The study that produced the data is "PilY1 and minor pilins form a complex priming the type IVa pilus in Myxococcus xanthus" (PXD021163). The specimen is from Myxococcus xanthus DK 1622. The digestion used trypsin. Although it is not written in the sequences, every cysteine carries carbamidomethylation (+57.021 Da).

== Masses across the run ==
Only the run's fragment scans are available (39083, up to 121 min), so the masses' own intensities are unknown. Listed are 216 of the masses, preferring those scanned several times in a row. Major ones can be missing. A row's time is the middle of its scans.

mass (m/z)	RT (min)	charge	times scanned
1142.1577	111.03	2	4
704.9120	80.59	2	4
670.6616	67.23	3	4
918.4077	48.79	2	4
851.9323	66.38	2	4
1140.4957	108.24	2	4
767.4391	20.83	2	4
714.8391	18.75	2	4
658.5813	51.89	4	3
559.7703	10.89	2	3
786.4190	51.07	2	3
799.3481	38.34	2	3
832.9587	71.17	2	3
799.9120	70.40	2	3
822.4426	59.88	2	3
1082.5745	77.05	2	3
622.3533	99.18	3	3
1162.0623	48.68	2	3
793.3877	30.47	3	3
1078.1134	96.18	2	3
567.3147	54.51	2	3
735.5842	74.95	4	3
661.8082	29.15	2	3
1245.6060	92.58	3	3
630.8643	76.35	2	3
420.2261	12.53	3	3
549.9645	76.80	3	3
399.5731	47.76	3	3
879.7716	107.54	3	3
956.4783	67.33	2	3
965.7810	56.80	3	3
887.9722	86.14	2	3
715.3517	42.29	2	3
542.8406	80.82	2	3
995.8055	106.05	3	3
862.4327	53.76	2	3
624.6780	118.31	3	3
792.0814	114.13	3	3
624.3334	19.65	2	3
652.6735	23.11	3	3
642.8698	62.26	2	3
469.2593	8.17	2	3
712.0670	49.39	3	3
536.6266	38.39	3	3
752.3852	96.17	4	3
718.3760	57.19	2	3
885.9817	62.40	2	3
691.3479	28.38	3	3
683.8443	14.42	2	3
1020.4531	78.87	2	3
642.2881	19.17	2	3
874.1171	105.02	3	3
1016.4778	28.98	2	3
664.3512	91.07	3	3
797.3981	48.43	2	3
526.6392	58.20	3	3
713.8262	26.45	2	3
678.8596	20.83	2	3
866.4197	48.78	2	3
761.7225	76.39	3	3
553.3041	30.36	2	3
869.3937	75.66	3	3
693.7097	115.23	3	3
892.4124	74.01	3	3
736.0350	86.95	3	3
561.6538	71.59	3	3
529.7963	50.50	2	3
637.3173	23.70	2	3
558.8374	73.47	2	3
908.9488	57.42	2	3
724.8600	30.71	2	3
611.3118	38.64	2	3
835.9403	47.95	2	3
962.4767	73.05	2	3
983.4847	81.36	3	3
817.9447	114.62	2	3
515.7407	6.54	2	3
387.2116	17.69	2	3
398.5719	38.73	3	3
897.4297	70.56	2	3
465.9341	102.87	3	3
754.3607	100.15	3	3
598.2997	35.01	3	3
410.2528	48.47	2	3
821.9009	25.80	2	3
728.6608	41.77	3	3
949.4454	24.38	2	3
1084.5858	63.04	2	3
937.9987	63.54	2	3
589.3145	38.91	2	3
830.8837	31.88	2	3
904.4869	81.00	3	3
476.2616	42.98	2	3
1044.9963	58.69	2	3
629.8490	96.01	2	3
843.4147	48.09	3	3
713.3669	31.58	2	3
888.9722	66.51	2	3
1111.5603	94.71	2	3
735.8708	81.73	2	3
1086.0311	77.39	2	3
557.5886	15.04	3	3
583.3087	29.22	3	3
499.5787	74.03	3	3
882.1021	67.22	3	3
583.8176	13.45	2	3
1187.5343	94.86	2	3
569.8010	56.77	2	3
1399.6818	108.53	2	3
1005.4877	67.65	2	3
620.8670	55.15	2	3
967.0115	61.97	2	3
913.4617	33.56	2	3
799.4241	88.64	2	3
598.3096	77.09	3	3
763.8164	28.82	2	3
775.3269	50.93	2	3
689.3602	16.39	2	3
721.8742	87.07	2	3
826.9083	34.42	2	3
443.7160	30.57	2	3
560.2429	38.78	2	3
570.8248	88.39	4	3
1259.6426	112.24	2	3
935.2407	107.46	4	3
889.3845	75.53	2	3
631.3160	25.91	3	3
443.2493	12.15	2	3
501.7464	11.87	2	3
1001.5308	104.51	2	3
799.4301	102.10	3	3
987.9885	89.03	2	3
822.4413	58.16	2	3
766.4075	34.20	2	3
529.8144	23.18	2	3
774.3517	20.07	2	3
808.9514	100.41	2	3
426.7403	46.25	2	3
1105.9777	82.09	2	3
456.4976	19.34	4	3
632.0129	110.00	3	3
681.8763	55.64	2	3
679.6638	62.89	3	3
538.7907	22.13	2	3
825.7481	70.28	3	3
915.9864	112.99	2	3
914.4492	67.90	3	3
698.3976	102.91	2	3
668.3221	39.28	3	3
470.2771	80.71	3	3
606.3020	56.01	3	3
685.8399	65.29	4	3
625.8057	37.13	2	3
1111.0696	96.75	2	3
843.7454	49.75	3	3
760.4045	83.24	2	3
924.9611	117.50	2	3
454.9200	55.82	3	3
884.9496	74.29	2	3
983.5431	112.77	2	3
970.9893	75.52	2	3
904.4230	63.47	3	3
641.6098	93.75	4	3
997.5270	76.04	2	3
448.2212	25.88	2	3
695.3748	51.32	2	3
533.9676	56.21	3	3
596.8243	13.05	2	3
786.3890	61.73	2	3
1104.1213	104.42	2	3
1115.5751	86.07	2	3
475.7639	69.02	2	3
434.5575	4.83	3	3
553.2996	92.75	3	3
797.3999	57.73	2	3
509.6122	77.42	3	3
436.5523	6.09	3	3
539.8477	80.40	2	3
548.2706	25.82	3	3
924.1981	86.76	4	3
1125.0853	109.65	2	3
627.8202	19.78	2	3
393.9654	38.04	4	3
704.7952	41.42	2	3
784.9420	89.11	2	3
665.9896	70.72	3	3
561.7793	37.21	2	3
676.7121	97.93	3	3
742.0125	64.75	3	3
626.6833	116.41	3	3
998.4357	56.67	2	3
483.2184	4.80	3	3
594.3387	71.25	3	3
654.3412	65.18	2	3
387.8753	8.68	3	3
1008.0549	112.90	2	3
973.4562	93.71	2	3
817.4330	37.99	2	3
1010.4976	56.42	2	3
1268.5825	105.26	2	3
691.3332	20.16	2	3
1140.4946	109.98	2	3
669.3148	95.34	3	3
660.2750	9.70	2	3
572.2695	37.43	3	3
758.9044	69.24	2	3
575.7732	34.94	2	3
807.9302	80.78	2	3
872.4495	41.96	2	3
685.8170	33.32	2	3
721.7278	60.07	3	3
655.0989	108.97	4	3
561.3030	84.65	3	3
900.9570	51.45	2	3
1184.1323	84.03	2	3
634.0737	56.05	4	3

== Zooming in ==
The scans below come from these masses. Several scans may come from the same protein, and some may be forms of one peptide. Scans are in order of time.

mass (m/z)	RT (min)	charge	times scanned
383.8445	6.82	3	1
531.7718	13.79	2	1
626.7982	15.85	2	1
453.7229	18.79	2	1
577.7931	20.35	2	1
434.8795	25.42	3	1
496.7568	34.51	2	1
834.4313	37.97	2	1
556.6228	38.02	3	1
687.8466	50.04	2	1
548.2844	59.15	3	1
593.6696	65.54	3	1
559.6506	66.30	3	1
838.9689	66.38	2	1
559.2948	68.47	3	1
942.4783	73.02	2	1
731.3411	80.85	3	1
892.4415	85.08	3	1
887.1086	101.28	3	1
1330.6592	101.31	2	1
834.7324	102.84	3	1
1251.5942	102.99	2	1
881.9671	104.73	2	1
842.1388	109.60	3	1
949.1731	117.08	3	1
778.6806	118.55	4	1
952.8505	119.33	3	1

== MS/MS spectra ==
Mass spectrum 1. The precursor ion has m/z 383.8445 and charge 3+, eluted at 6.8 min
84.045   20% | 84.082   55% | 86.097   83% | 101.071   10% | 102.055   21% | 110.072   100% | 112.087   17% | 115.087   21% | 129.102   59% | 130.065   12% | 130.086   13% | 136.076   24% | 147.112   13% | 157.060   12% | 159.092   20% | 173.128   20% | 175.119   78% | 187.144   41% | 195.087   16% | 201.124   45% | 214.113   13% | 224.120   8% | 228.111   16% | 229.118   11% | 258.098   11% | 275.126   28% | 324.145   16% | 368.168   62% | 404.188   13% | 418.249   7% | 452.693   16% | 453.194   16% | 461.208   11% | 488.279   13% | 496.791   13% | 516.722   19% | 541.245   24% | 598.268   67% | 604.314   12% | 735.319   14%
Suggested sequence: VEWHGHNDR
Confidence in the match: 0.99
From: 2-isopropylmalate synthase (MXAN_1284, Q1DCT2)
Assigned peaks: [(175.119, "y1"), (404.188, "y3"), (541.245, "y4"), (598.268, "y5"), (735.319, "y6"), (368.168, "y6(2+)"), (461.208, "y7(2+)"), (229.118, "b2"), (452.693, "y7-NH3(2+)"), (516.722, "y8-H2O(2+)"), (201.124, "a2"), (195.087, "int HG"), (324.145, "int WH"), (84.045, "immonium E-H2O"), (102.055, "immonium E"), (110.072, "immonium H"), (112.087, "immonium R-NH3"), (159.092, "immonium W"), (453.194, "y7-NH3(2+) M+1")]

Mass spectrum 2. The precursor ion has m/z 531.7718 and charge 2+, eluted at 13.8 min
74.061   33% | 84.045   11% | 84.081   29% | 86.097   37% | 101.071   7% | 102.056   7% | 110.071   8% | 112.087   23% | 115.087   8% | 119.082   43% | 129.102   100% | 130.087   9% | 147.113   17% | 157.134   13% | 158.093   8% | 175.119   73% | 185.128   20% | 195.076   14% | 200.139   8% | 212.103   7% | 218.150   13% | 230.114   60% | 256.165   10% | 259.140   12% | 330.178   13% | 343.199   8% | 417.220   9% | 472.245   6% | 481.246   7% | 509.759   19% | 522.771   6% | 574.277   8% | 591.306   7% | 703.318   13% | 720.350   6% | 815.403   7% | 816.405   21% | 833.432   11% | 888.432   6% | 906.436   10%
Suggested sequence: TQLEEMRR
Confidence in the match: 0.99
From: ATP synthase subunit delta (atpH, Q1CWT4)
Assigned peaks: [(175.119, "y1"), (591.306, "y4"), (720.350, "y5"), (833.432, "y6"), (417.220, "y6(2+)"), (481.246, "y7(2+)"), (230.114, "b2"), (343.199, "b3"), (472.245, "b4"), (888.432, "b7"), (158.093, "y1-NH3"), (574.277, "y4-NH3"), (703.318, "y5-NH3"), (816.405, "y6-NH3"), (212.103, "b2-H2O"), (74.061, "a1"), (522.771, "precursor-H2O(2+)"), (84.045, "immonium E-H2O"), (86.097, "immonium L/I"), (101.071, "immonium Q"), (102.056, "immonium E"), (112.087, "immonium R-NH3")]

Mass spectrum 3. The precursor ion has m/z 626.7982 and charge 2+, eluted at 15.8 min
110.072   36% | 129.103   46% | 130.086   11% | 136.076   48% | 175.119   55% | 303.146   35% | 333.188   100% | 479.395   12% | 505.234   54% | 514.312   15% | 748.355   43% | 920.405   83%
Suggested sequence: YRLEADGDGTR
Confidence in the match: 0.90
From: Activator of Hsp90 ATPase homologue 1/2-like C-terminal domain-containing protein (MXAN_7502, Q1CVG8)
Assigned peaks: [(175.119, "y1"), (333.188, "y3"), (505.234, "y5"), (748.355, "b6"), (920.405, "b8"), (303.146, "b2-NH3"), (136.076, "immonium Y")]

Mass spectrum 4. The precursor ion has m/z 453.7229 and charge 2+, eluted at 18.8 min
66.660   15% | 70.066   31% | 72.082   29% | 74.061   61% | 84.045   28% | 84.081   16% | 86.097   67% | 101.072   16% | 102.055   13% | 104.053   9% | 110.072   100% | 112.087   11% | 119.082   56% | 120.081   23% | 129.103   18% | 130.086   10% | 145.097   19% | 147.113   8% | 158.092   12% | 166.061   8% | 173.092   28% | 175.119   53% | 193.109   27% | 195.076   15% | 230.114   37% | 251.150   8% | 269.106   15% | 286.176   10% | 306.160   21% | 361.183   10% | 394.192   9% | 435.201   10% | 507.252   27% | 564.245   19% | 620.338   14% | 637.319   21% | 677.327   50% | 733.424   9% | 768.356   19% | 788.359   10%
Relative to scan 2, the neutral mass is about 156.10 Da lighter. Shared peaks include scan 2's b2 and y1. Shifted by that mass: scan 2's y4 to 435.201 (y3 here), y5 to 564.245 (y4 here), y6 to 677.327 (y5 here).
Suggested sequence: TQLEEMR
Confidence in the match: 0.99
From: ATP synthase subunit delta (atpH, Q1CWT4)
Assigned peaks: [(175.119, "y1"), (306.160, "y2"), (435.201, "y3"), (564.245, "y4"), (677.327, "y5"), (230.114, "b2"), (158.092, "y1-NH3"), (788.359, "y6-NH3"), (394.192, "y6-H2O(2+)"), (74.061, "a1"), (84.045, "immonium E-H2O"), (86.097, "immonium L/I"), (101.072, "immonium Q"), (102.055, "immonium E"), (104.053, "immonium M"), (112.087, "immonium R-NH3")]
Probably mixed in: TALITGSSR (2+), giving b2 173.092, b3 286.176, y5 507.252, y6 620.338, y7 733.424

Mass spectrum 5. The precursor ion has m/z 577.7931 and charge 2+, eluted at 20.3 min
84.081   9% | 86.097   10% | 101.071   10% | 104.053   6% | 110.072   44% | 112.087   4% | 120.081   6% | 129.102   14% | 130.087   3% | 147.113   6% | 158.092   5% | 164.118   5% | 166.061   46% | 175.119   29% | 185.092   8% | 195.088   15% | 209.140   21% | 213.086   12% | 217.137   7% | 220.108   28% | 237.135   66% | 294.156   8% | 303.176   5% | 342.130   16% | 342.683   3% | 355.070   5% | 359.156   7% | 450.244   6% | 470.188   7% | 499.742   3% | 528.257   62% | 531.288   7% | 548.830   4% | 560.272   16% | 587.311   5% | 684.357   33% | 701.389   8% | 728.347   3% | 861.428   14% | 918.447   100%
Suggested sequence: VHGCGLGIGER
Confidence in the match: 0.99
From: 2-isopropylmalate synthase (MXAN_1284, Q1DCT2)
Assigned peaks: [(175.119, "y1"), (531.288, "y5"), (701.389, "y7"), (861.428, "y8"), (918.447, "y9"), (528.257, "y10(2+)"), (237.135, "b2"), (294.156, "b3"), (158.092, "y1-NH3"), (209.140, "a2"), (195.088, "int HG"), (86.097, "immonium L/I"), (110.072, "immonium H"), (112.087, "immonium R-NH3")]

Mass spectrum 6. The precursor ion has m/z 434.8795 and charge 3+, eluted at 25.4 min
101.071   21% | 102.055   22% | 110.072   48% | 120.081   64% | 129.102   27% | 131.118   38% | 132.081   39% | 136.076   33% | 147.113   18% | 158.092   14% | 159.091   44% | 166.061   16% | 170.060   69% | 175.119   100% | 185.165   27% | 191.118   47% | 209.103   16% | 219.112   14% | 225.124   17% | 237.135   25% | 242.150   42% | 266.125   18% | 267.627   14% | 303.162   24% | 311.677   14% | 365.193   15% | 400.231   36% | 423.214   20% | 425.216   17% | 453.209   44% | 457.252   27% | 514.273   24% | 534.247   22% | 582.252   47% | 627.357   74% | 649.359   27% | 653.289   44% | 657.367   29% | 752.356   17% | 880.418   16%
Suggested sequence: WVHQVAEYDR
Confidence in the match: 0.99
From: L-lysine 2,3-aminomutase (MXAN_4699, Q1D3A8)
Assigned peaks: [(175.119, "y1"), (453.209, "y3"), (582.252, "y4"), (653.289, "y5"), (752.356, "y6"), (880.418, "y7"), (423.214, "b3"), (158.092, "y1-NH3"), (534.247, "b4-NH3"), (267.627, "b4-NH3(2+)"), (365.193, "int VHQ"), (101.071, "immonium Q"), (102.055, "immonium E"), (110.072, "immonium H"), (136.076, "immonium Y"), (159.091, "immonium W")]

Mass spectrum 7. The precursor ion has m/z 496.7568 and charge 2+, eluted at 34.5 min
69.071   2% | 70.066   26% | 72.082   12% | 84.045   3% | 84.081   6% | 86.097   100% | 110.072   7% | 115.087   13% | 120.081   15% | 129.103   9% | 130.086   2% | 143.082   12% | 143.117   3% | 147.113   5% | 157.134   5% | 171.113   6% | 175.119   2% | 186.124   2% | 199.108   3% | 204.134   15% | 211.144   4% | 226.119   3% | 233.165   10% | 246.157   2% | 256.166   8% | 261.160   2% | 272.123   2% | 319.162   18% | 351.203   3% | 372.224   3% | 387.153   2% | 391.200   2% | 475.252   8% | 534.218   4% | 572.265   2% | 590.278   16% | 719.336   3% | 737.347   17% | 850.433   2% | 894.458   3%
Suggested sequence: unassigned

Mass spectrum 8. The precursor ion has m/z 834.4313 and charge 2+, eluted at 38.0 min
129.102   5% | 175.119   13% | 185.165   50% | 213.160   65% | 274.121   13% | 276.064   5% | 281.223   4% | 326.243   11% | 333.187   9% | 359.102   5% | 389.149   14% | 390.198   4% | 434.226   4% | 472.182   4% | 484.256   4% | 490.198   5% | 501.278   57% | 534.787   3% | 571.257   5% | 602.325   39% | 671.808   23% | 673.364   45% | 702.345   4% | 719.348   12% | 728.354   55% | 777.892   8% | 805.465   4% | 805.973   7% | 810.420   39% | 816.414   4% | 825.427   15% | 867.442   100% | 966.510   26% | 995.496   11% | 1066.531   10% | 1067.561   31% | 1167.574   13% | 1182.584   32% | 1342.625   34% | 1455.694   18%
Suggested sequence: LVLCDTVGHATPAGTR
Confidence in the match: 0.99
From: 2-isopropylmalate synthase (MXAN_1284, Q1DCT2)
Assigned peaks: [(175.119, "y1"), (333.187, "y3"), (501.278, "y5"), (602.325, "y6"), (673.364, "y7"), (810.420, "y8"), (867.442, "y9"), (434.226, "y9(2+)"), (966.510, "y10"), (1067.561, "y11"), (1182.584, "y12"), (1342.625, "y13"), (671.808, "y13(2+)"), (1455.694, "y14"), (728.354, "y14(2+)"), (777.892, "y15(2+)"), (213.160, "b2"), (326.243, "b3"), (702.345, "b6"), (995.496, "b9"), (1066.531, "b10"), (1167.574, "b11"), (484.256, "y5-NH3"), (719.348, "y14-H2O(2+)"), (185.165, "a2"), (825.427, "precursor-H2O(2+)"), (274.121, "int LC"), (276.064, "int CD"), (389.149, "int LCD"), (490.198, "int LCDT")]

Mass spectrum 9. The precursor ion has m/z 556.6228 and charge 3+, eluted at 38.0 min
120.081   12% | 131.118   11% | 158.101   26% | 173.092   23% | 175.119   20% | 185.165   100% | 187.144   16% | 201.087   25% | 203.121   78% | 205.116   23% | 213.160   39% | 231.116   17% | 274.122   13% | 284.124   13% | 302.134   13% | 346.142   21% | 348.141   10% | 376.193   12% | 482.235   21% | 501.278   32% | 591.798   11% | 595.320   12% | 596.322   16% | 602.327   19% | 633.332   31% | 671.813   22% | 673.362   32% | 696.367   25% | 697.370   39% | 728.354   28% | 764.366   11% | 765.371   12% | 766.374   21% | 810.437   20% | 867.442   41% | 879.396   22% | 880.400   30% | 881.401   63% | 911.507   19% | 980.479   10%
Same neutral mass as scan 8, in a different charge state and at about the same time. The peaks in common include that scan's b2, y1, y5, y6, y7, y9, y13(2+) and y14(2+).
Suggested sequence: LVLCDTVGHATPAGTR
Confidence in the match: 0.99
From: 2-isopropylmalate synthase (MXAN_1284, Q1DCT2)
Assigned peaks: [(175.119, "y1"), (501.278, "y5"), (602.327, "y6"), (673.362, "y7"), (867.442, "y9"), (591.798, "y12(2+)"), (671.813, "y13(2+)"), (728.354, "y14(2+)"), (213.160, "b2"), (185.165, "a2")]
Probably mixed in: MVDMGSLGSGR (2+), giving b2 231.116, b3 346.142, y4 376.193, y7 633.332, y9 879.396

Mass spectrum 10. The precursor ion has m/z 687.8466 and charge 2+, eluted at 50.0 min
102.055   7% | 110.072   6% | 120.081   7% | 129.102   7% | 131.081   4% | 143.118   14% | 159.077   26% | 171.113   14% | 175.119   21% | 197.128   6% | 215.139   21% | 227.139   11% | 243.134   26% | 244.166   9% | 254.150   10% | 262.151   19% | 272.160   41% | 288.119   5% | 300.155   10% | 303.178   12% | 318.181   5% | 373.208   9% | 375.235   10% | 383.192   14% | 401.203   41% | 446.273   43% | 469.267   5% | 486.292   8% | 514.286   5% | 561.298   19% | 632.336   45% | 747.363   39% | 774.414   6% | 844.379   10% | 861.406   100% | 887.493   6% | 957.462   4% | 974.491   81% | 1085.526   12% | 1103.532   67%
Suggested sequence: TGIELNDADALSR
Confidence in the match: 0.99
From: L-lysine 2,3-aminomutase (MXAN_4699, Q1D3A8)
Assigned peaks: [(175.119, "y1"), (262.151, "y2"), (375.235, "y3"), (446.273, "y4"), (561.298, "y5"), (632.336, "y6"), (747.363, "y7"), (861.406, "y8"), (974.491, "y9"), (1103.532, "y10"), (159.077, "b2"), (272.160, "b3"), (401.203, "b4"), (514.286, "b5"), (844.379, "y8-NH3"), (957.462, "y9-NH3"), (1085.526, "y10-H2O"), (254.150, "b3-H2O"), (383.192, "b4-H2O"), (131.081, "a2"), (244.166, "a3"), (373.208, "a4"), (486.292, "a5"), (143.118, "int GI-CO"), (171.113, "int GI"), (215.139, "int IE-CO"), (243.134, "int IE"), (300.155, "int GIE"), (102.055, "immonium E")]

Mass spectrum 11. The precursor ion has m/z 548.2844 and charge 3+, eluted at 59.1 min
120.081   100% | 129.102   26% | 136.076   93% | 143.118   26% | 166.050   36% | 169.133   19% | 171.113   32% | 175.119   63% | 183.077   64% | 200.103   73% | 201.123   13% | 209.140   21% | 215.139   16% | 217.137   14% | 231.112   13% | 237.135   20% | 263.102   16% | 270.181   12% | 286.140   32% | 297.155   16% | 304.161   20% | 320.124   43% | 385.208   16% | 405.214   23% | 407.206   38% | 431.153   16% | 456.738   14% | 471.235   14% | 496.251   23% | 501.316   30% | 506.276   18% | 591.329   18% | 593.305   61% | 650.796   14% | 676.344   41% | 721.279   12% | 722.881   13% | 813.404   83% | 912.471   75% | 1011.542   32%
Suggested sequence: AQFDGLVVHCEVLR
Confidence in the match: 0.99
From: Activator of Hsp90 ATPase homologue 1/2-like C-terminal domain-containing protein (MXAN_7502, Q1CVG8)
Assigned peaks: [(175.119, "y1"), (676.344, "y5"), (813.404, "y6"), (407.206, "y6(2+)"), (912.471, "y7"), (456.738, "y7(2+)"), (1011.542, "y8"), (506.276, "y8(2+)"), (591.329, "y10(2+)"), (200.103, "b2"), (183.077, "b2-NH3"), (143.118, "int GL-CO"), (171.113, "int GL"), (209.140, "int VH-CO"), (237.135, "int VH"), (263.102, "int FD"), (270.181, "int GLV"), (286.140, "int DGL"), (320.124, "int FDG"), (385.208, "int DGLV"), (120.081, "immonium F")]

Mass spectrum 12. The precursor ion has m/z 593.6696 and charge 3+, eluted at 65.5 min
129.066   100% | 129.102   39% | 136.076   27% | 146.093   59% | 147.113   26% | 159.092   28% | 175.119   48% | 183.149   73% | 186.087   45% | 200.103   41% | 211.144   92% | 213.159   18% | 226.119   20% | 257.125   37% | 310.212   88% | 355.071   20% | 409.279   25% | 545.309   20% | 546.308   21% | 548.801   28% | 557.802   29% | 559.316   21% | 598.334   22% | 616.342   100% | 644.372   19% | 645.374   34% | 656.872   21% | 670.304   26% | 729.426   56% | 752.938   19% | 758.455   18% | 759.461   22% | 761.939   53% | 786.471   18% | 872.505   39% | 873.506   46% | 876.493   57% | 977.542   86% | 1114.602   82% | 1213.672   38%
Suggested sequence: AGQPIVVHTFIGSSPLR
Confidence in the match: 0.99
From: 2-isopropylmalate synthase (MXAN_1284, Q1DCT2)
Assigned peaks: [(175.119, "y1"), (559.316, "y5"), (616.342, "y6"), (729.426, "y7"), (876.493, "y8"), (977.542, "y9"), (1114.602, "y10"), (557.802, "y10(2+)"), (1213.672, "y11"), (656.872, "y12(2+)"), (761.939, "y14(2+)"), (129.066, "b2"), (257.125, "b3"), (598.334, "y6-H2O"), (548.801, "y10-H2O(2+)"), (752.938, "y14-H2O(2+)"), (183.149, "int PI-CO"), (186.087, "int GQ"), (211.144, "int PI"), (213.159, "int IV"), (226.119, "int QP"), (310.212, "int PIV"), (409.279, "int PIVV")]

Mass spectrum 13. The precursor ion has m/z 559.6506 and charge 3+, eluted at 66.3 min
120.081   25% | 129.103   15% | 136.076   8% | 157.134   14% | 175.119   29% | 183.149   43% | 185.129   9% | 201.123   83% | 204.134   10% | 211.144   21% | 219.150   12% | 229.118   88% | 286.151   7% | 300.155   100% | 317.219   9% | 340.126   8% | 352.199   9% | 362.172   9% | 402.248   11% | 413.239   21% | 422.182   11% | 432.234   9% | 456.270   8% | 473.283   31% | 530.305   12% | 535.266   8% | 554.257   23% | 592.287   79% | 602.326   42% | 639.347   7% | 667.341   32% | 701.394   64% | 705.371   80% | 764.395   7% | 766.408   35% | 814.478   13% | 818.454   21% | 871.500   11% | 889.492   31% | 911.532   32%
Suggested sequence: TLHSDIVPIVEAVQR
Confidence in the match: 0.99
From: 2-isopropylmalate synthase (MXAN_1284, Q1DCT2)
Assigned peaks: [(175.119, "y1"), (402.248, "y3"), (473.283, "y4"), (602.326, "y5"), (701.394, "y6"), (814.478, "y7"), (911.532, "y8"), (456.270, "y8(2+)"), (352.199, "b3"), (554.257, "b5"), (667.341, "b6"), (766.408, "b7"), (432.234, "b8(2+)"), (286.151, "y2-NH3"), (639.347, "a6"), (300.155, "int VEA"), (340.126, "int HSD"), (413.239, "int IVEA")]

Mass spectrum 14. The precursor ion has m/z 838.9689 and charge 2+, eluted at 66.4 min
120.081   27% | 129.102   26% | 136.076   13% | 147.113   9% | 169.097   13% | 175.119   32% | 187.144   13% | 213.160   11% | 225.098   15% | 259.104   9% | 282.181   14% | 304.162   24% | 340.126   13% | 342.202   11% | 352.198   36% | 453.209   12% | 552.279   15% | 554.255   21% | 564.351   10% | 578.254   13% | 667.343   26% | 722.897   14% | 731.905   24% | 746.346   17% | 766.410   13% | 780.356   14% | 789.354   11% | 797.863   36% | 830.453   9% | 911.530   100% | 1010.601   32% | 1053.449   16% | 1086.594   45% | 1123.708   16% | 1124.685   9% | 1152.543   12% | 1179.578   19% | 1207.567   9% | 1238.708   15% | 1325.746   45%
Same neutral mass as scan 13, in a different charge state and at about the same time. The peaks in common include scan 13's b3, b5, b6, b7, y1 and y8.
Suggested sequence: TLHSDIVPIVEAVQR
Confidence in the match: 0.99
From: 2-isopropylmalate synthase (MXAN_1284, Q1DCT2)
Assigned peaks: [(175.119, "y1"), (911.530, "y8"), (1010.601, "y9"), (1238.708, "y11"), (1325.746, "y12"), (731.905, "y13(2+)"), (352.198, "b3"), (554.255, "b5"), (667.343, "b6"), (766.410, "b7"), (722.897, "y13-H2O(2+)"), (187.144, "a2"), (830.453, "precursor-NH3(2+)"), (213.160, "int IV"), (225.098, "int HS"), (340.126, "int HSD"), (342.202, "int IVE"), (453.209, "int LHSD")]

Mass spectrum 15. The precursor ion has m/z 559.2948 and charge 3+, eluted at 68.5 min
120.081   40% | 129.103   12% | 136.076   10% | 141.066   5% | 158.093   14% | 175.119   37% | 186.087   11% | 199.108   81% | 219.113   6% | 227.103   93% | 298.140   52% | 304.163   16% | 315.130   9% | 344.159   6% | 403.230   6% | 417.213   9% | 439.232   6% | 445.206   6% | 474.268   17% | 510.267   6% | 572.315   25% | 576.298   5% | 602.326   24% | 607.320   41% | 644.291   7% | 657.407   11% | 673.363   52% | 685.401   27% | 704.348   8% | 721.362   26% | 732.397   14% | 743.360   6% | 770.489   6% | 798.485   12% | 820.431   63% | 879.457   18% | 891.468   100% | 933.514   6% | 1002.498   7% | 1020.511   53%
Suggested sequence: NAELTDVLVNPAYTR
Confidence in the match: 0.99
From: ATP synthase subunit delta (atpH, Q1CWT4)
Assigned peaks: [(175.119, "y1"), (439.232, "y3"), (510.267, "y4"), (607.320, "y5"), (304.163, "y5(2+)"), (721.362, "y6"), (820.431, "y7"), (933.514, "y8"), (186.087, "b2"), (315.130, "b3"), (644.291, "b6"), (743.360, "b7"), (158.093, "a2"), (136.076, "immonium Y")]
Probably mixed in: RISTNLLFGVENSVK (3+), giving b5 572.315, y5 576.298, b6 685.401, b7 798.485, y8 879.457

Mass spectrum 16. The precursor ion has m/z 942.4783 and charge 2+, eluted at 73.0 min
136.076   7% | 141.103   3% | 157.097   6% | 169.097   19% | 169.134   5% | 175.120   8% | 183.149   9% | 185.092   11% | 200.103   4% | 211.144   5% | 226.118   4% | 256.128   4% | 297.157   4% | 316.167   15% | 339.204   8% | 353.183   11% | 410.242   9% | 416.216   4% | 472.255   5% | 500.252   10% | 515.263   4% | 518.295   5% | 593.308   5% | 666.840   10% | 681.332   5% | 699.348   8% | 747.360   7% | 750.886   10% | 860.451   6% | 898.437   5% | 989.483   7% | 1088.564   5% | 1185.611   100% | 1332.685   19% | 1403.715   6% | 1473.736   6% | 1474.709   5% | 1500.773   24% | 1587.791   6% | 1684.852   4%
Suggested sequence: GAAPSPAFPVEINDETLR
Confidence in the match: 0.99
From: 2-isopropylmalate synthase (MXAN_1284, Q1DCT2)
Assigned peaks: [(175.120, "y1"), (518.295, "y4"), (747.360, "y6"), (860.451, "y7"), (989.483, "y8"), (1088.564, "y9"), (1185.611, "y10"), (593.308, "y10(2+)"), (1332.685, "y11"), (666.840, "y11(2+)"), (1403.715, "y12"), (1500.773, "y13"), (750.886, "y13(2+)"), (1587.791, "y14"), (1684.852, "y15"), (200.103, "b3"), (297.157, "b4"), (699.348, "b8"), (681.332, "b8-H2O"), (141.103, "int AP-CO"), (157.097, "int PS-CO"), (169.097, "int AP"), (185.092, "int PS"), (256.128, "int APS"), (316.167, "int PAF"), (353.183, "int APSP"), (500.252, "int PSPAF")]

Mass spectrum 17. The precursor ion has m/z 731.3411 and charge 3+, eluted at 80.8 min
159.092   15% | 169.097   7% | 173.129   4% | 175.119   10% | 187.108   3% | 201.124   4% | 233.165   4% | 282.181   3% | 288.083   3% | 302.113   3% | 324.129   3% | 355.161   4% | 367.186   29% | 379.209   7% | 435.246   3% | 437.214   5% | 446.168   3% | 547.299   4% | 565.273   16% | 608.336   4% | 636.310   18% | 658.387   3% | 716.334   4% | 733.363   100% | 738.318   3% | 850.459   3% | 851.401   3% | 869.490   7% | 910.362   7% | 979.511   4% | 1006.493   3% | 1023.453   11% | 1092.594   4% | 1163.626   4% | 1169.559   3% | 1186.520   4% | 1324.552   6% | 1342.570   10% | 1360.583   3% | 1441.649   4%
Suggested sequence: GDDWLADHIYSSVPAGEFGR
Confidence in the match: 0.99
From: 2-isopropylmalate synthase (MXAN_1284, Q1DCT2)
Assigned peaks: [(175.119, "y1"), (379.209, "y3"), (565.273, "y5"), (636.310, "y6"), (733.363, "y7"), (367.186, "y7(2+)"), (1006.493, "y10"), (1169.559, "y11"), (288.083, "b3"), (910.362, "b8"), (1023.453, "b9"), (1186.520, "b10"), (1360.583, "b12"), (716.334, "y7-NH3"), (1342.570, "b12-H2O"), (1441.649, "b13-H2O"), (169.097, "int PA"), (302.113, "int DW"), (324.129, "int ADH"), (355.161, "int PAGE"), (437.214, "int LADH"), (159.092, "immonium W")]
Probably mixed in: VSIALEELGLQYK (2+), giving b2 187.108, y5 608.336, y8 979.511, y9 1092.594, y10 1163.626

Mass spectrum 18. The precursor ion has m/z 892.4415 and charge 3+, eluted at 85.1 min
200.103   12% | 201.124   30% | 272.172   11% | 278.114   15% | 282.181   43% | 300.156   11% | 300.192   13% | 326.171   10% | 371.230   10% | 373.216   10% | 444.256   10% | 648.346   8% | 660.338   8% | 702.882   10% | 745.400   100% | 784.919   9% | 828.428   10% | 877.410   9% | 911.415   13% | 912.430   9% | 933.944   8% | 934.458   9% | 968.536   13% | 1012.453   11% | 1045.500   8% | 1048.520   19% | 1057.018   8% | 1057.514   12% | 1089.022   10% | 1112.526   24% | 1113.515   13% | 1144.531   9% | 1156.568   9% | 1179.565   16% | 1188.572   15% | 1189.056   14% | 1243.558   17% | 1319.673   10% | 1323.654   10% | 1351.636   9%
Suggested sequence: LSVAQAQQLQHDIMGYM[+15.9949]PGFATPR
Confidence in the match: 0.98
From: L-lysine 2,3-aminomutase (MXAN_4699, Q1D3A8)
Assigned peaks: [(272.172, "y2"), (373.216, "y3"), (444.256, "y4"), (648.346, "y6"), (745.400, "y7"), (1112.526, "y10"), (1243.558, "y11"), (1089.022, "y19(2+)"), (1188.572, "y21(2+)"), (201.124, "b2"), (300.192, "b3"), (371.230, "b4"), (1319.673, "b12"), (660.338, "b12(2+)"), (1048.520, "y10-CH4SO"), (1057.018, "y19-CH4SO(2+)"), (1144.531, "y20-NH3(2+)"), (1156.568, "y21-CH4SO(2+)"), (1179.565, "y21-H2O(2+)"), (282.181, "b3-H2O"), (200.103, "int AQ"), (1057.514, "y19-CH4SO(2+) M+1")]

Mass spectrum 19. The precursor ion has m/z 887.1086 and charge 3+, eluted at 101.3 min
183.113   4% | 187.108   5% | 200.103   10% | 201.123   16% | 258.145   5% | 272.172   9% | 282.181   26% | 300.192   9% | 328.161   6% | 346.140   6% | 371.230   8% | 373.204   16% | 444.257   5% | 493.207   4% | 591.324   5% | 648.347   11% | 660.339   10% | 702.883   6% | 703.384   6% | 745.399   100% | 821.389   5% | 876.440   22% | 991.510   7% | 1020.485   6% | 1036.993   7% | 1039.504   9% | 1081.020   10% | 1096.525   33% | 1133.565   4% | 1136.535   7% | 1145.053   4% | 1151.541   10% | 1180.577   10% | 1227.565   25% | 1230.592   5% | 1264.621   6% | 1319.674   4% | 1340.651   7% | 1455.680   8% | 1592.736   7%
Relative to scan 18, this peptide measures about 16.00 Da lighter. The peaks in common include scan 18's b3, b4, b12, b12(2+), y2, y4, y6 and y7. Shifted by that mass, divided by the ion's charge: scan 18's y10 to 1096.525, y11 to 1227.565, y19(2+) to 1081.020, y21(2+) to 1180.577.
Suggested sequence: LSVAQAQQLQHDIMGYMPGFATPR
Confidence in the match: 0.99
From: L-lysine 2,3-aminomutase (MXAN_4699, Q1D3A8)
Assigned peaks: [(272.172, "y2"), (444.257, "y4"), (591.324, "y5"), (648.347, "y6"), (745.399, "y7"), (373.204, "y7(2+)"), (876.440, "y8"), (1039.504, "y9"), (1096.525, "y10"), (1227.565, "y11"), (1340.651, "y12"), (1455.680, "y13"), (1592.736, "y14"), (1081.020, "y19(2+)"), (1145.053, "y20(2+)"), (1180.577, "y21(2+)"), (201.123, "b2"), (300.192, "b3"), (371.230, "b4"), (1319.674, "b12"), (660.339, "b12(2+)"), (1036.993, "y18-NH3(2+)"), (1136.535, "y20-NH3(2+)"), (1264.621, "y23-H2O(2+)"), (183.113, "b2-H2O"), (282.181, "b3-H2O"), (187.108, "int SV"), (200.103, "int AQ"), (258.145, "int SVA"), (328.161, "int QAQ")]

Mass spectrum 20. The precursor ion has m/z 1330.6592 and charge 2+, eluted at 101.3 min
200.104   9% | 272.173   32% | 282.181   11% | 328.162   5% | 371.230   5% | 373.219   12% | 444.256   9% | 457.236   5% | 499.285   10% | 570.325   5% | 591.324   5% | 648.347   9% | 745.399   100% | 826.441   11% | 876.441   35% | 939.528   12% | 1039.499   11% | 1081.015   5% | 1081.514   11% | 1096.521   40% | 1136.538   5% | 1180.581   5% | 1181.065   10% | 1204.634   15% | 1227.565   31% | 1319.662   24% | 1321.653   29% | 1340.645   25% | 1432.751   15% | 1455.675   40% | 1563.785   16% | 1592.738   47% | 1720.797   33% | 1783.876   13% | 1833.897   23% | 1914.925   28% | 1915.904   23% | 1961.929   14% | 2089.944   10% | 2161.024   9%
Suggested sequence: LSVAQAQQLQHDIMGYMPGFATPR at M+1
Confidence in the match: 0.99
From: L-lysine 2,3-aminomutase (MXAN_4699, Q1D3A8)
Assigned peaks: [(272.173, "y2"), (373.219, "y3"), (444.256, "y4"), (591.324, "y5"), (648.347, "y6"), (745.399, "y7"), (876.441, "y8"), (1039.499, "y9"), (1096.521, "y10"), (1227.565, "y11"), (1340.645, "y12"), (1455.675, "y13"), (1592.738, "y14"), (1720.797, "y15"), (1833.897, "y16"), (1961.929, "y17"), (2161.024, "y19"), (1081.015, "y19(2+)"), (1180.581, "y21(2+)"), (371.230, "b4"), (499.285, "b5"), (570.325, "b6"), (826.441, "b8"), (939.528, "b9"), (1204.634, "b11"), (1319.662, "b12"), (1432.751, "b13"), (1563.785, "b14"), (1783.876, "b16"), (1914.925, "b17"), (1136.538, "y20-NH3(2+)"), (282.181, "b3-H2O"), (1321.653, "precursor-NH3(2+)"), (200.104, "int AQ"), (328.162, "int QAQ"), (1081.514, "y19(2+) M+1")]

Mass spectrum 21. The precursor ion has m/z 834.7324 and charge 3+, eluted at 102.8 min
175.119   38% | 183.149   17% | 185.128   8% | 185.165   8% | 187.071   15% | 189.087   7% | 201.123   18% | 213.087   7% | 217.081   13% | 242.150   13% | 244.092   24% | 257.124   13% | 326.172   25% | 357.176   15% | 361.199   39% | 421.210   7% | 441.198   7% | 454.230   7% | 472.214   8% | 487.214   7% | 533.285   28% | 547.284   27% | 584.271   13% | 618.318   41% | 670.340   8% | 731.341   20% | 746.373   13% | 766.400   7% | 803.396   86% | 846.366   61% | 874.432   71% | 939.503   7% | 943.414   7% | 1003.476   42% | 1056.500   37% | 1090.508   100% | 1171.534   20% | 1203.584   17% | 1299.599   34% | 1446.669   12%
Suggested sequence: KYEYFDPIDQLSEAGQAWWR
Confidence in the match: 0.99
From: L-lysine 2,3-aminomutase (MXAN_4699, Q1D3A8)
Assigned peaks: [(175.119, "y1"), (361.199, "y2"), (547.284, "y3"), (618.318, "y4"), (746.373, "y5"), (803.396, "y6"), (874.432, "y7"), (1003.476, "y8"), (1090.508, "y9"), (1203.584, "y10"), (1446.669, "y12"), (421.210, "b3"), (584.271, "b4"), (731.341, "b5"), (846.366, "b6"), (943.414, "b7"), (472.214, "b7(2+)"), (1056.500, "b8"), (1171.534, "b9"), (1299.599, "b10"), (189.087, "int SE-CO"), (201.123, "int LS"), (213.087, "int DP"), (217.081, "int SE"), (242.150, "int QL"), (244.092, "int DQ"), (257.124, "int AGQ"), (326.172, "int DPI"), (357.176, "int IDQ"), (441.198, "int DPID"), (454.230, "int PIDQ")]

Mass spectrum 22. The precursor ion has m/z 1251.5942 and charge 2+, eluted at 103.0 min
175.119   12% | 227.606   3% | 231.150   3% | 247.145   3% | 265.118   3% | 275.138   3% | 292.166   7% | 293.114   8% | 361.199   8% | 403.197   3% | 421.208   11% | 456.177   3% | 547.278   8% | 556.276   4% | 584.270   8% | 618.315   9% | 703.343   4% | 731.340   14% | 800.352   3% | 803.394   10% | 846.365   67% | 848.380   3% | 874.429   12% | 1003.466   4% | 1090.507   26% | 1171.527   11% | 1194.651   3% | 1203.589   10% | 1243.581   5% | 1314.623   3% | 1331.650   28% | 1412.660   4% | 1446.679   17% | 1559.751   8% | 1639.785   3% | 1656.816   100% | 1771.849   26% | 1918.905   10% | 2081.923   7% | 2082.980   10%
The same neutral mass as scan 21, at another charge and at about the same time. The peaks in common include that scan's y3, y4, y6, y7, y8, y9, y10 and y12.
Suggested sequence: KYEYFDPIDQLSEAGQAWWR
Confidence in the match: 0.99
From: L-lysine 2,3-aminomutase (MXAN_4699, Q1D3A8)
Assigned peaks: [(175.119, "y1"), (361.199, "y2"), (547.278, "y3"), (618.315, "y4"), (803.394, "y6"), (874.429, "y7"), (1003.466, "y8"), (1090.507, "y9"), (1203.589, "y10"), (1331.650, "y11"), (1446.679, "y12"), (1559.751, "y13"), (1656.816, "y14"), (1771.849, "y15"), (1918.905, "y16"), (292.166, "b2"), (421.208, "b3"), (584.270, "b4"), (731.340, "b5"), (846.365, "b6"), (1171.527, "b9"), (1412.660, "b11"), (1314.623, "y11-NH3"), (1639.785, "y14-NH3"), (275.138, "b2-NH3"), (403.197, "b3-H2O"), (556.276, "a4"), (703.343, "a5"), (265.118, "int YE-CO"), (293.114, "int YE"), (456.177, "int YEY")]

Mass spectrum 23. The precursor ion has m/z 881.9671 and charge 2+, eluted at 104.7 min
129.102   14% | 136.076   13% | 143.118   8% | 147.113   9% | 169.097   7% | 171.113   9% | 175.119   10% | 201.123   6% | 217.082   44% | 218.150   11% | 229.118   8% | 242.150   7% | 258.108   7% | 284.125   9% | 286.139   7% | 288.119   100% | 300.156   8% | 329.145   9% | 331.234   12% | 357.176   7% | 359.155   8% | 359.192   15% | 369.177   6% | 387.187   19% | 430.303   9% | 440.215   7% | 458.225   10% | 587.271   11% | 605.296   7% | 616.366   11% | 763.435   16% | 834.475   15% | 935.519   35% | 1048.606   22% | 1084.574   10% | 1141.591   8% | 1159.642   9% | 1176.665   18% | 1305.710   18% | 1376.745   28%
Suggested sequence: TDAVAEQLTAFADVIAK
Confidence in the match: 0.99
From: ATP synthase subunit delta (atpH, Q1CWT4)
Assigned peaks: [(147.113, "y1"), (218.150, "y2"), (331.234, "y3"), (430.303, "y4"), (616.366, "y6"), (763.435, "y7"), (834.475, "y8"), (935.519, "y9"), (1048.606, "y10"), (1176.665, "y11"), (1305.710, "y12"), (1376.745, "y13"), (217.082, "b2"), (288.119, "b3"), (387.187, "b4"), (458.225, "b5"), (587.271, "b6"), (129.102, "y1-H2O"), (201.123, "y2-NH3"), (1159.642, "y11-NH3"), (369.177, "b4-H2O"), (440.215, "b5-H2O"), (359.192, "a4"), (143.118, "int AV-CO"), (171.113, "int AV"), (242.150, "int QL"), (258.108, "int EQ"), (286.139, "int DAV"), (300.156, "int VAE"), (329.145, "int AEQ"), (357.176, "int DAVA")]

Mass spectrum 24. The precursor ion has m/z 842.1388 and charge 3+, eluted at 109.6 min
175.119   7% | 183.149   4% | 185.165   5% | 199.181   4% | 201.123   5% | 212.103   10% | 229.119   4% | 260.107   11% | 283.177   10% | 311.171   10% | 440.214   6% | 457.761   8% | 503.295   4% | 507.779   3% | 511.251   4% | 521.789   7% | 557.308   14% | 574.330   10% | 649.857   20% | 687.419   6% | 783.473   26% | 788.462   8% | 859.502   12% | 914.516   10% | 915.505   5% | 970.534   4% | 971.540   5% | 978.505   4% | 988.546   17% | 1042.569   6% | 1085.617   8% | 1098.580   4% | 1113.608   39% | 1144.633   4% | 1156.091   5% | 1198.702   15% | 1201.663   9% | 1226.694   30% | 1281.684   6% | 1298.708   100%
Suggested sequence: LRVVESVMQAIPGGVEATLANTLR
Confidence in the match: 0.99
From: ATP synthase subunit delta (atpH, Q1CWT4)
Assigned peaks: [(175.119, "y1"), (503.295, "y4"), (574.330, "y5"), (687.419, "y6"), (788.462, "y7"), (859.502, "y8"), (988.546, "y9"), (1144.633, "y11"), (1201.663, "y12"), (1298.708, "y13"), (649.857, "y13(2+)"), (783.473, "b7"), (914.516, "b8"), (457.761, "b8(2+)"), (1042.569, "b9"), (521.789, "b9(2+)"), (1113.608, "b10"), (557.308, "b10(2+)"), (1226.694, "b11"), (970.534, "y9-H2O"), (1281.684, "y13-NH3"), (1085.617, "a10"), (1198.702, "a11"), (201.123, "int VE-CO"), (212.103, "int PGG"), (229.119, "int VE"), (260.107, "int MQ"), (311.171, "int PGGV"), (440.214, "int PGGVE"), (511.251, "int PGGVEA")]

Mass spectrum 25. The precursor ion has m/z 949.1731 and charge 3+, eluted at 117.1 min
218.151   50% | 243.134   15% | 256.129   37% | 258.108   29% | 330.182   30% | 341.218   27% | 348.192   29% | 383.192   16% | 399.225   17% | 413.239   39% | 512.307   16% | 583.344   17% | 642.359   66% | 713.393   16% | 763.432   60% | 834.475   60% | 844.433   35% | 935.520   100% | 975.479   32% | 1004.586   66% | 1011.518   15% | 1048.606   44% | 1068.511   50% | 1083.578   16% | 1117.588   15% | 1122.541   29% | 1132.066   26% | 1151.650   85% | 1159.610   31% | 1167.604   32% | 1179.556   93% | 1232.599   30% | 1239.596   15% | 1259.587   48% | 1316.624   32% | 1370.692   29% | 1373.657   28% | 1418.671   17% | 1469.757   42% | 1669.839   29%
Relative to scan 23, this peptide measures about 1082.58 Da heavier. The peaks in common include scan 23's y2, y7, y8, y9 and y10. Shifted by that mass: scan 23's b3 to 1370.692 (b14 here), b4 to 1469.757 (b15 here), b6 to 1669.839 (b17 here).
Suggested sequence: ALLDVASEAGRTDAVAEQLTAFADVIAK
Confidence in the match: 0.90
From: ATP synthase subunit delta (atpH, Q1CWT4)
Assigned peaks: [(218.151, "y2"), (763.432, "y7"), (834.475, "y8"), (935.520, "y9"), (1048.606, "y10"), (1167.604, "y23(2+)"), (413.239, "b4"), (512.307, "b5"), (583.344, "b6"), (1083.578, "b11"), (1370.692, "b14"), (1469.757, "b15"), (1669.839, "b17"), (258.108, "int EAG"), (399.225, "int LDVA")]

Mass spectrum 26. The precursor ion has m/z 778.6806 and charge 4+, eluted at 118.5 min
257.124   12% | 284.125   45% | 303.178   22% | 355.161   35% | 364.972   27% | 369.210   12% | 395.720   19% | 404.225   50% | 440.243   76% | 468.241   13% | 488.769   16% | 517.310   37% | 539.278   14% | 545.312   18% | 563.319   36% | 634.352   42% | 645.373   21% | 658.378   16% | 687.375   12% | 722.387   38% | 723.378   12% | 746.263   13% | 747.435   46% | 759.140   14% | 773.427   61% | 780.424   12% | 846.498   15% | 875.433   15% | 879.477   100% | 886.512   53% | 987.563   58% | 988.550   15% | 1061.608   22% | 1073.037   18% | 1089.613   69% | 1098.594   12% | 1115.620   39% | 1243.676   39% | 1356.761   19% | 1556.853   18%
Suggested sequence: VRGHVTSAAPLPADALAQLQQTLQQLTQR
Confidence in the match: 0.99
From: ATP synthase subunit delta (atpH, Q1CWT4)
Assigned peaks: [(303.178, "y2"), (404.225, "y3"), (517.310, "y4"), (645.373, "y5"), (773.427, "y6"), (886.512, "y7"), (987.563, "y8"), (1115.620, "y9"), (1243.676, "y10"), (1356.761, "y11"), (369.210, "b7(2+)"), (879.477, "b9"), (440.243, "b9(2+)"), (488.769, "b10(2+)"), (1089.613, "b11"), (545.312, "b11(2+)"), (722.387, "b15(2+)"), (1556.853, "b16"), (1098.594, "y9-NH3"), (395.720, "b8-H2O(2+)"), (257.124, "int QQ"), (284.125, "int PAD"), (355.161, "int PADA")]

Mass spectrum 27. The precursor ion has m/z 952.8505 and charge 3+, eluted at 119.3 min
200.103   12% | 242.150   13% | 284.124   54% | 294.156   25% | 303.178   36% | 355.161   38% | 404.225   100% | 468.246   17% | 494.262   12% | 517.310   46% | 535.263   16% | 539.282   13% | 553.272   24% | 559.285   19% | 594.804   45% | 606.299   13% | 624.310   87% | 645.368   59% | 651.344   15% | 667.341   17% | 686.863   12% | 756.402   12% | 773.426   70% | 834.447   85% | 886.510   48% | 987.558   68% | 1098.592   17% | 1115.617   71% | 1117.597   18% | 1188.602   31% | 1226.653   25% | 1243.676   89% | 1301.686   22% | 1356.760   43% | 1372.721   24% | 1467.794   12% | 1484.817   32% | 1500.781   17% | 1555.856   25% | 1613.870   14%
Relative to scan 26, this peptide measures about 255.16 Da lighter. The peaks in common include scan 26's y4, y5, y6, y7, y8, y9, y10 and y11. Moved by the same mass, divided by the ion's charge: scan 26's b9 to 624.310 (b7 here), b11 to 834.447 (b9 here), b15(2+) to 594.804 (b13(2+) here), b16 to 1301.686 (b14 here).
Suggested sequence: GHVTSAAPLPADALAQLQQTLQQLTQR
Confidence in the match: 0.99
From: ATP synthase subunit delta (atpH, Q1CWT4)
Assigned peaks: [(303.178, "y2"), (404.225, "y3"), (517.310, "y4"), (645.368, "y5"), (773.426, "y6"), (886.510, "y7"), (987.558, "y8"), (1115.617, "y9"), (1243.676, "y10"), (1356.760, "y11"), (1484.817, "y12"), (1555.856, "y13"), (294.156, "b3"), (553.272, "b6"), (624.310, "b7"), (834.447, "b9"), (559.285, "b12(2+)"), (1188.602, "b13"), (594.804, "b13(2+)"), (1301.686, "b14"), (651.344, "b14(2+)"), (1372.721, "b15"), (686.863, "b15(2+)"), (1500.781, "b16"), (1613.870, "b17"), (756.402, "y6-NH3"), (1098.592, "y9-NH3"), (1226.653, "y10-NH3"), (1467.794, "y12-NH3"), (535.263, "b6-H2O"), (606.299, "b7-H2O"), (200.103, "int AQ"), (242.150, "int QL"), (284.124, "int PAD"), (355.161, "int PADA"), (468.246, "int PADAL"), (494.262, "int PLPAD"), (539.282, "int PADALA")]

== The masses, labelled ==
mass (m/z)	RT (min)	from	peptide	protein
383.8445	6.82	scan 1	VEWHGHNDR	2-isopropylmalate synthase (Q1DCT2)
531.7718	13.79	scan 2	TQLEEMRR	atpH
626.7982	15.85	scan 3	YRLEADGDGTR	Activator of Hsp90 ATPase homologue 1/2-like C-terminal domain-containing protein (Q1CVG8)
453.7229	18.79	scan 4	TQLEEMR	atpH
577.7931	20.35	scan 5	VHGCGLGIGER	2-isopropylmalate synthase (Q1DCT2)
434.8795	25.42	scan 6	WVHQVAEYDR	L-lysine 2,3-aminomutase (Q1D3A8)
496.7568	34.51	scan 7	unknown	-
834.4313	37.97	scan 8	LVLCDTVGHATPAGTR	2-isopropylmalate synthase (Q1DCT2)
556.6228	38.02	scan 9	LVLCDTVGHATPAGTR	2-isopropylmalate synthase (Q1DCT2)
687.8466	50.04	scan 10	TGIELNDADALSR	L-lysine 2,3-aminomutase (Q1D3A8)
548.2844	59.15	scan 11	AQFDGLVVHCEVLR	Activator of Hsp90 ATPase homologue 1/2-like C-terminal domain-containing protein (Q1CVG8)
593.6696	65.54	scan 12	AGQPIVVHTFIGSSPLR	2-isopropylmalate synthase (Q1DCT2)
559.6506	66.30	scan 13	TLHSDIVPIVEAVQR	2-isopropylmalate synthase (Q1DCT2)
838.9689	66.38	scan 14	TLHSDIVPIVEAVQR	2-isopropylmalate synthase (Q1DCT2)
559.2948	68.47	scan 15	NAELTDVLVNPAYTR	atpH
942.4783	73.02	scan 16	GAAPSPAFPVEINDETLR	2-isopropylmalate synthase (Q1DCT2)
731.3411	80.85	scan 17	GDDWLADHIYSSVPAGEFGR	2-isopropylmalate synthase (Q1DCT2)
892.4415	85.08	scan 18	LSVAQAQQLQHDIMGYM[+15.9949]PGFATPR	L-lysine 2,3-aminomutase (Q1D3A8)
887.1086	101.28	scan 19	LSVAQAQQLQHDIMGYMPGFATPR	L-lysine 2,3-aminomutase (Q1D3A8)
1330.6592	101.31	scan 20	LSVAQAQQLQHDIMGYMPGFATPR at M+1	L-lysine 2,3-aminomutase (Q1D3A8)
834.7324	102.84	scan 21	KYEYFDPIDQLSEAGQAWWR	L-lysine 2,3-aminomutase (Q1D3A8)
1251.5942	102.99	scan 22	KYEYFDPIDQLSEAGQAWWR	L-lysine 2,3-aminomutase (Q1D3A8)
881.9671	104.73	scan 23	TDAVAEQLTAFADVIAK	atpH
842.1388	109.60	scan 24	LRVVESVMQAIPGGVEATLANTLR	atpH
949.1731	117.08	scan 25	ALLDVASEAGRTDAVAEQLTAFADVIAK	atpH
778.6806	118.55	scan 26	VRGHVTSAAPLPADALAQLQQTLQQLTQR	atpH
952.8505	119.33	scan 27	GHVTSAAPLPADALAQLQQTLQQLTQR	atpH

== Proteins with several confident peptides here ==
- Scans 1, 5, 8, 9, 12, 13, 14, 16 and 17: 7 peptides of 2-isopropylmalate synthase (MXAN_1284, Q1DCT2). These scans cover residues 21-38, 106-137, 196-211, 230-238, 256-266 and 337-356 of its 421 residues.
- Scans 2, 4, 15, 23, 24, 25, 26 and 27: 8 peptides of ATP synthase subunit delta (atpH, Q1CWT4). These scans cover residues 13-55, 59-82, 111-139 and 170-177 of its 182 residues.
- Scans 3 and 11: 2 peptides of Activator of Hsp90 ATPase homologue 1/2-like C-terminal domain-containing protein (MXAN_7502, Q1CVG8). These scans cover residues 56-69 and 93-103 of its 146 residues.
- Scans 6, 10, 18, 19, 20, 21 and 22: 4 peptides of L-lysine 2,3-aminomutase (MXAN_4699, Q1D3A8). These scans cover residues 361-384, 396-405 and 418-450 of its 456 residues.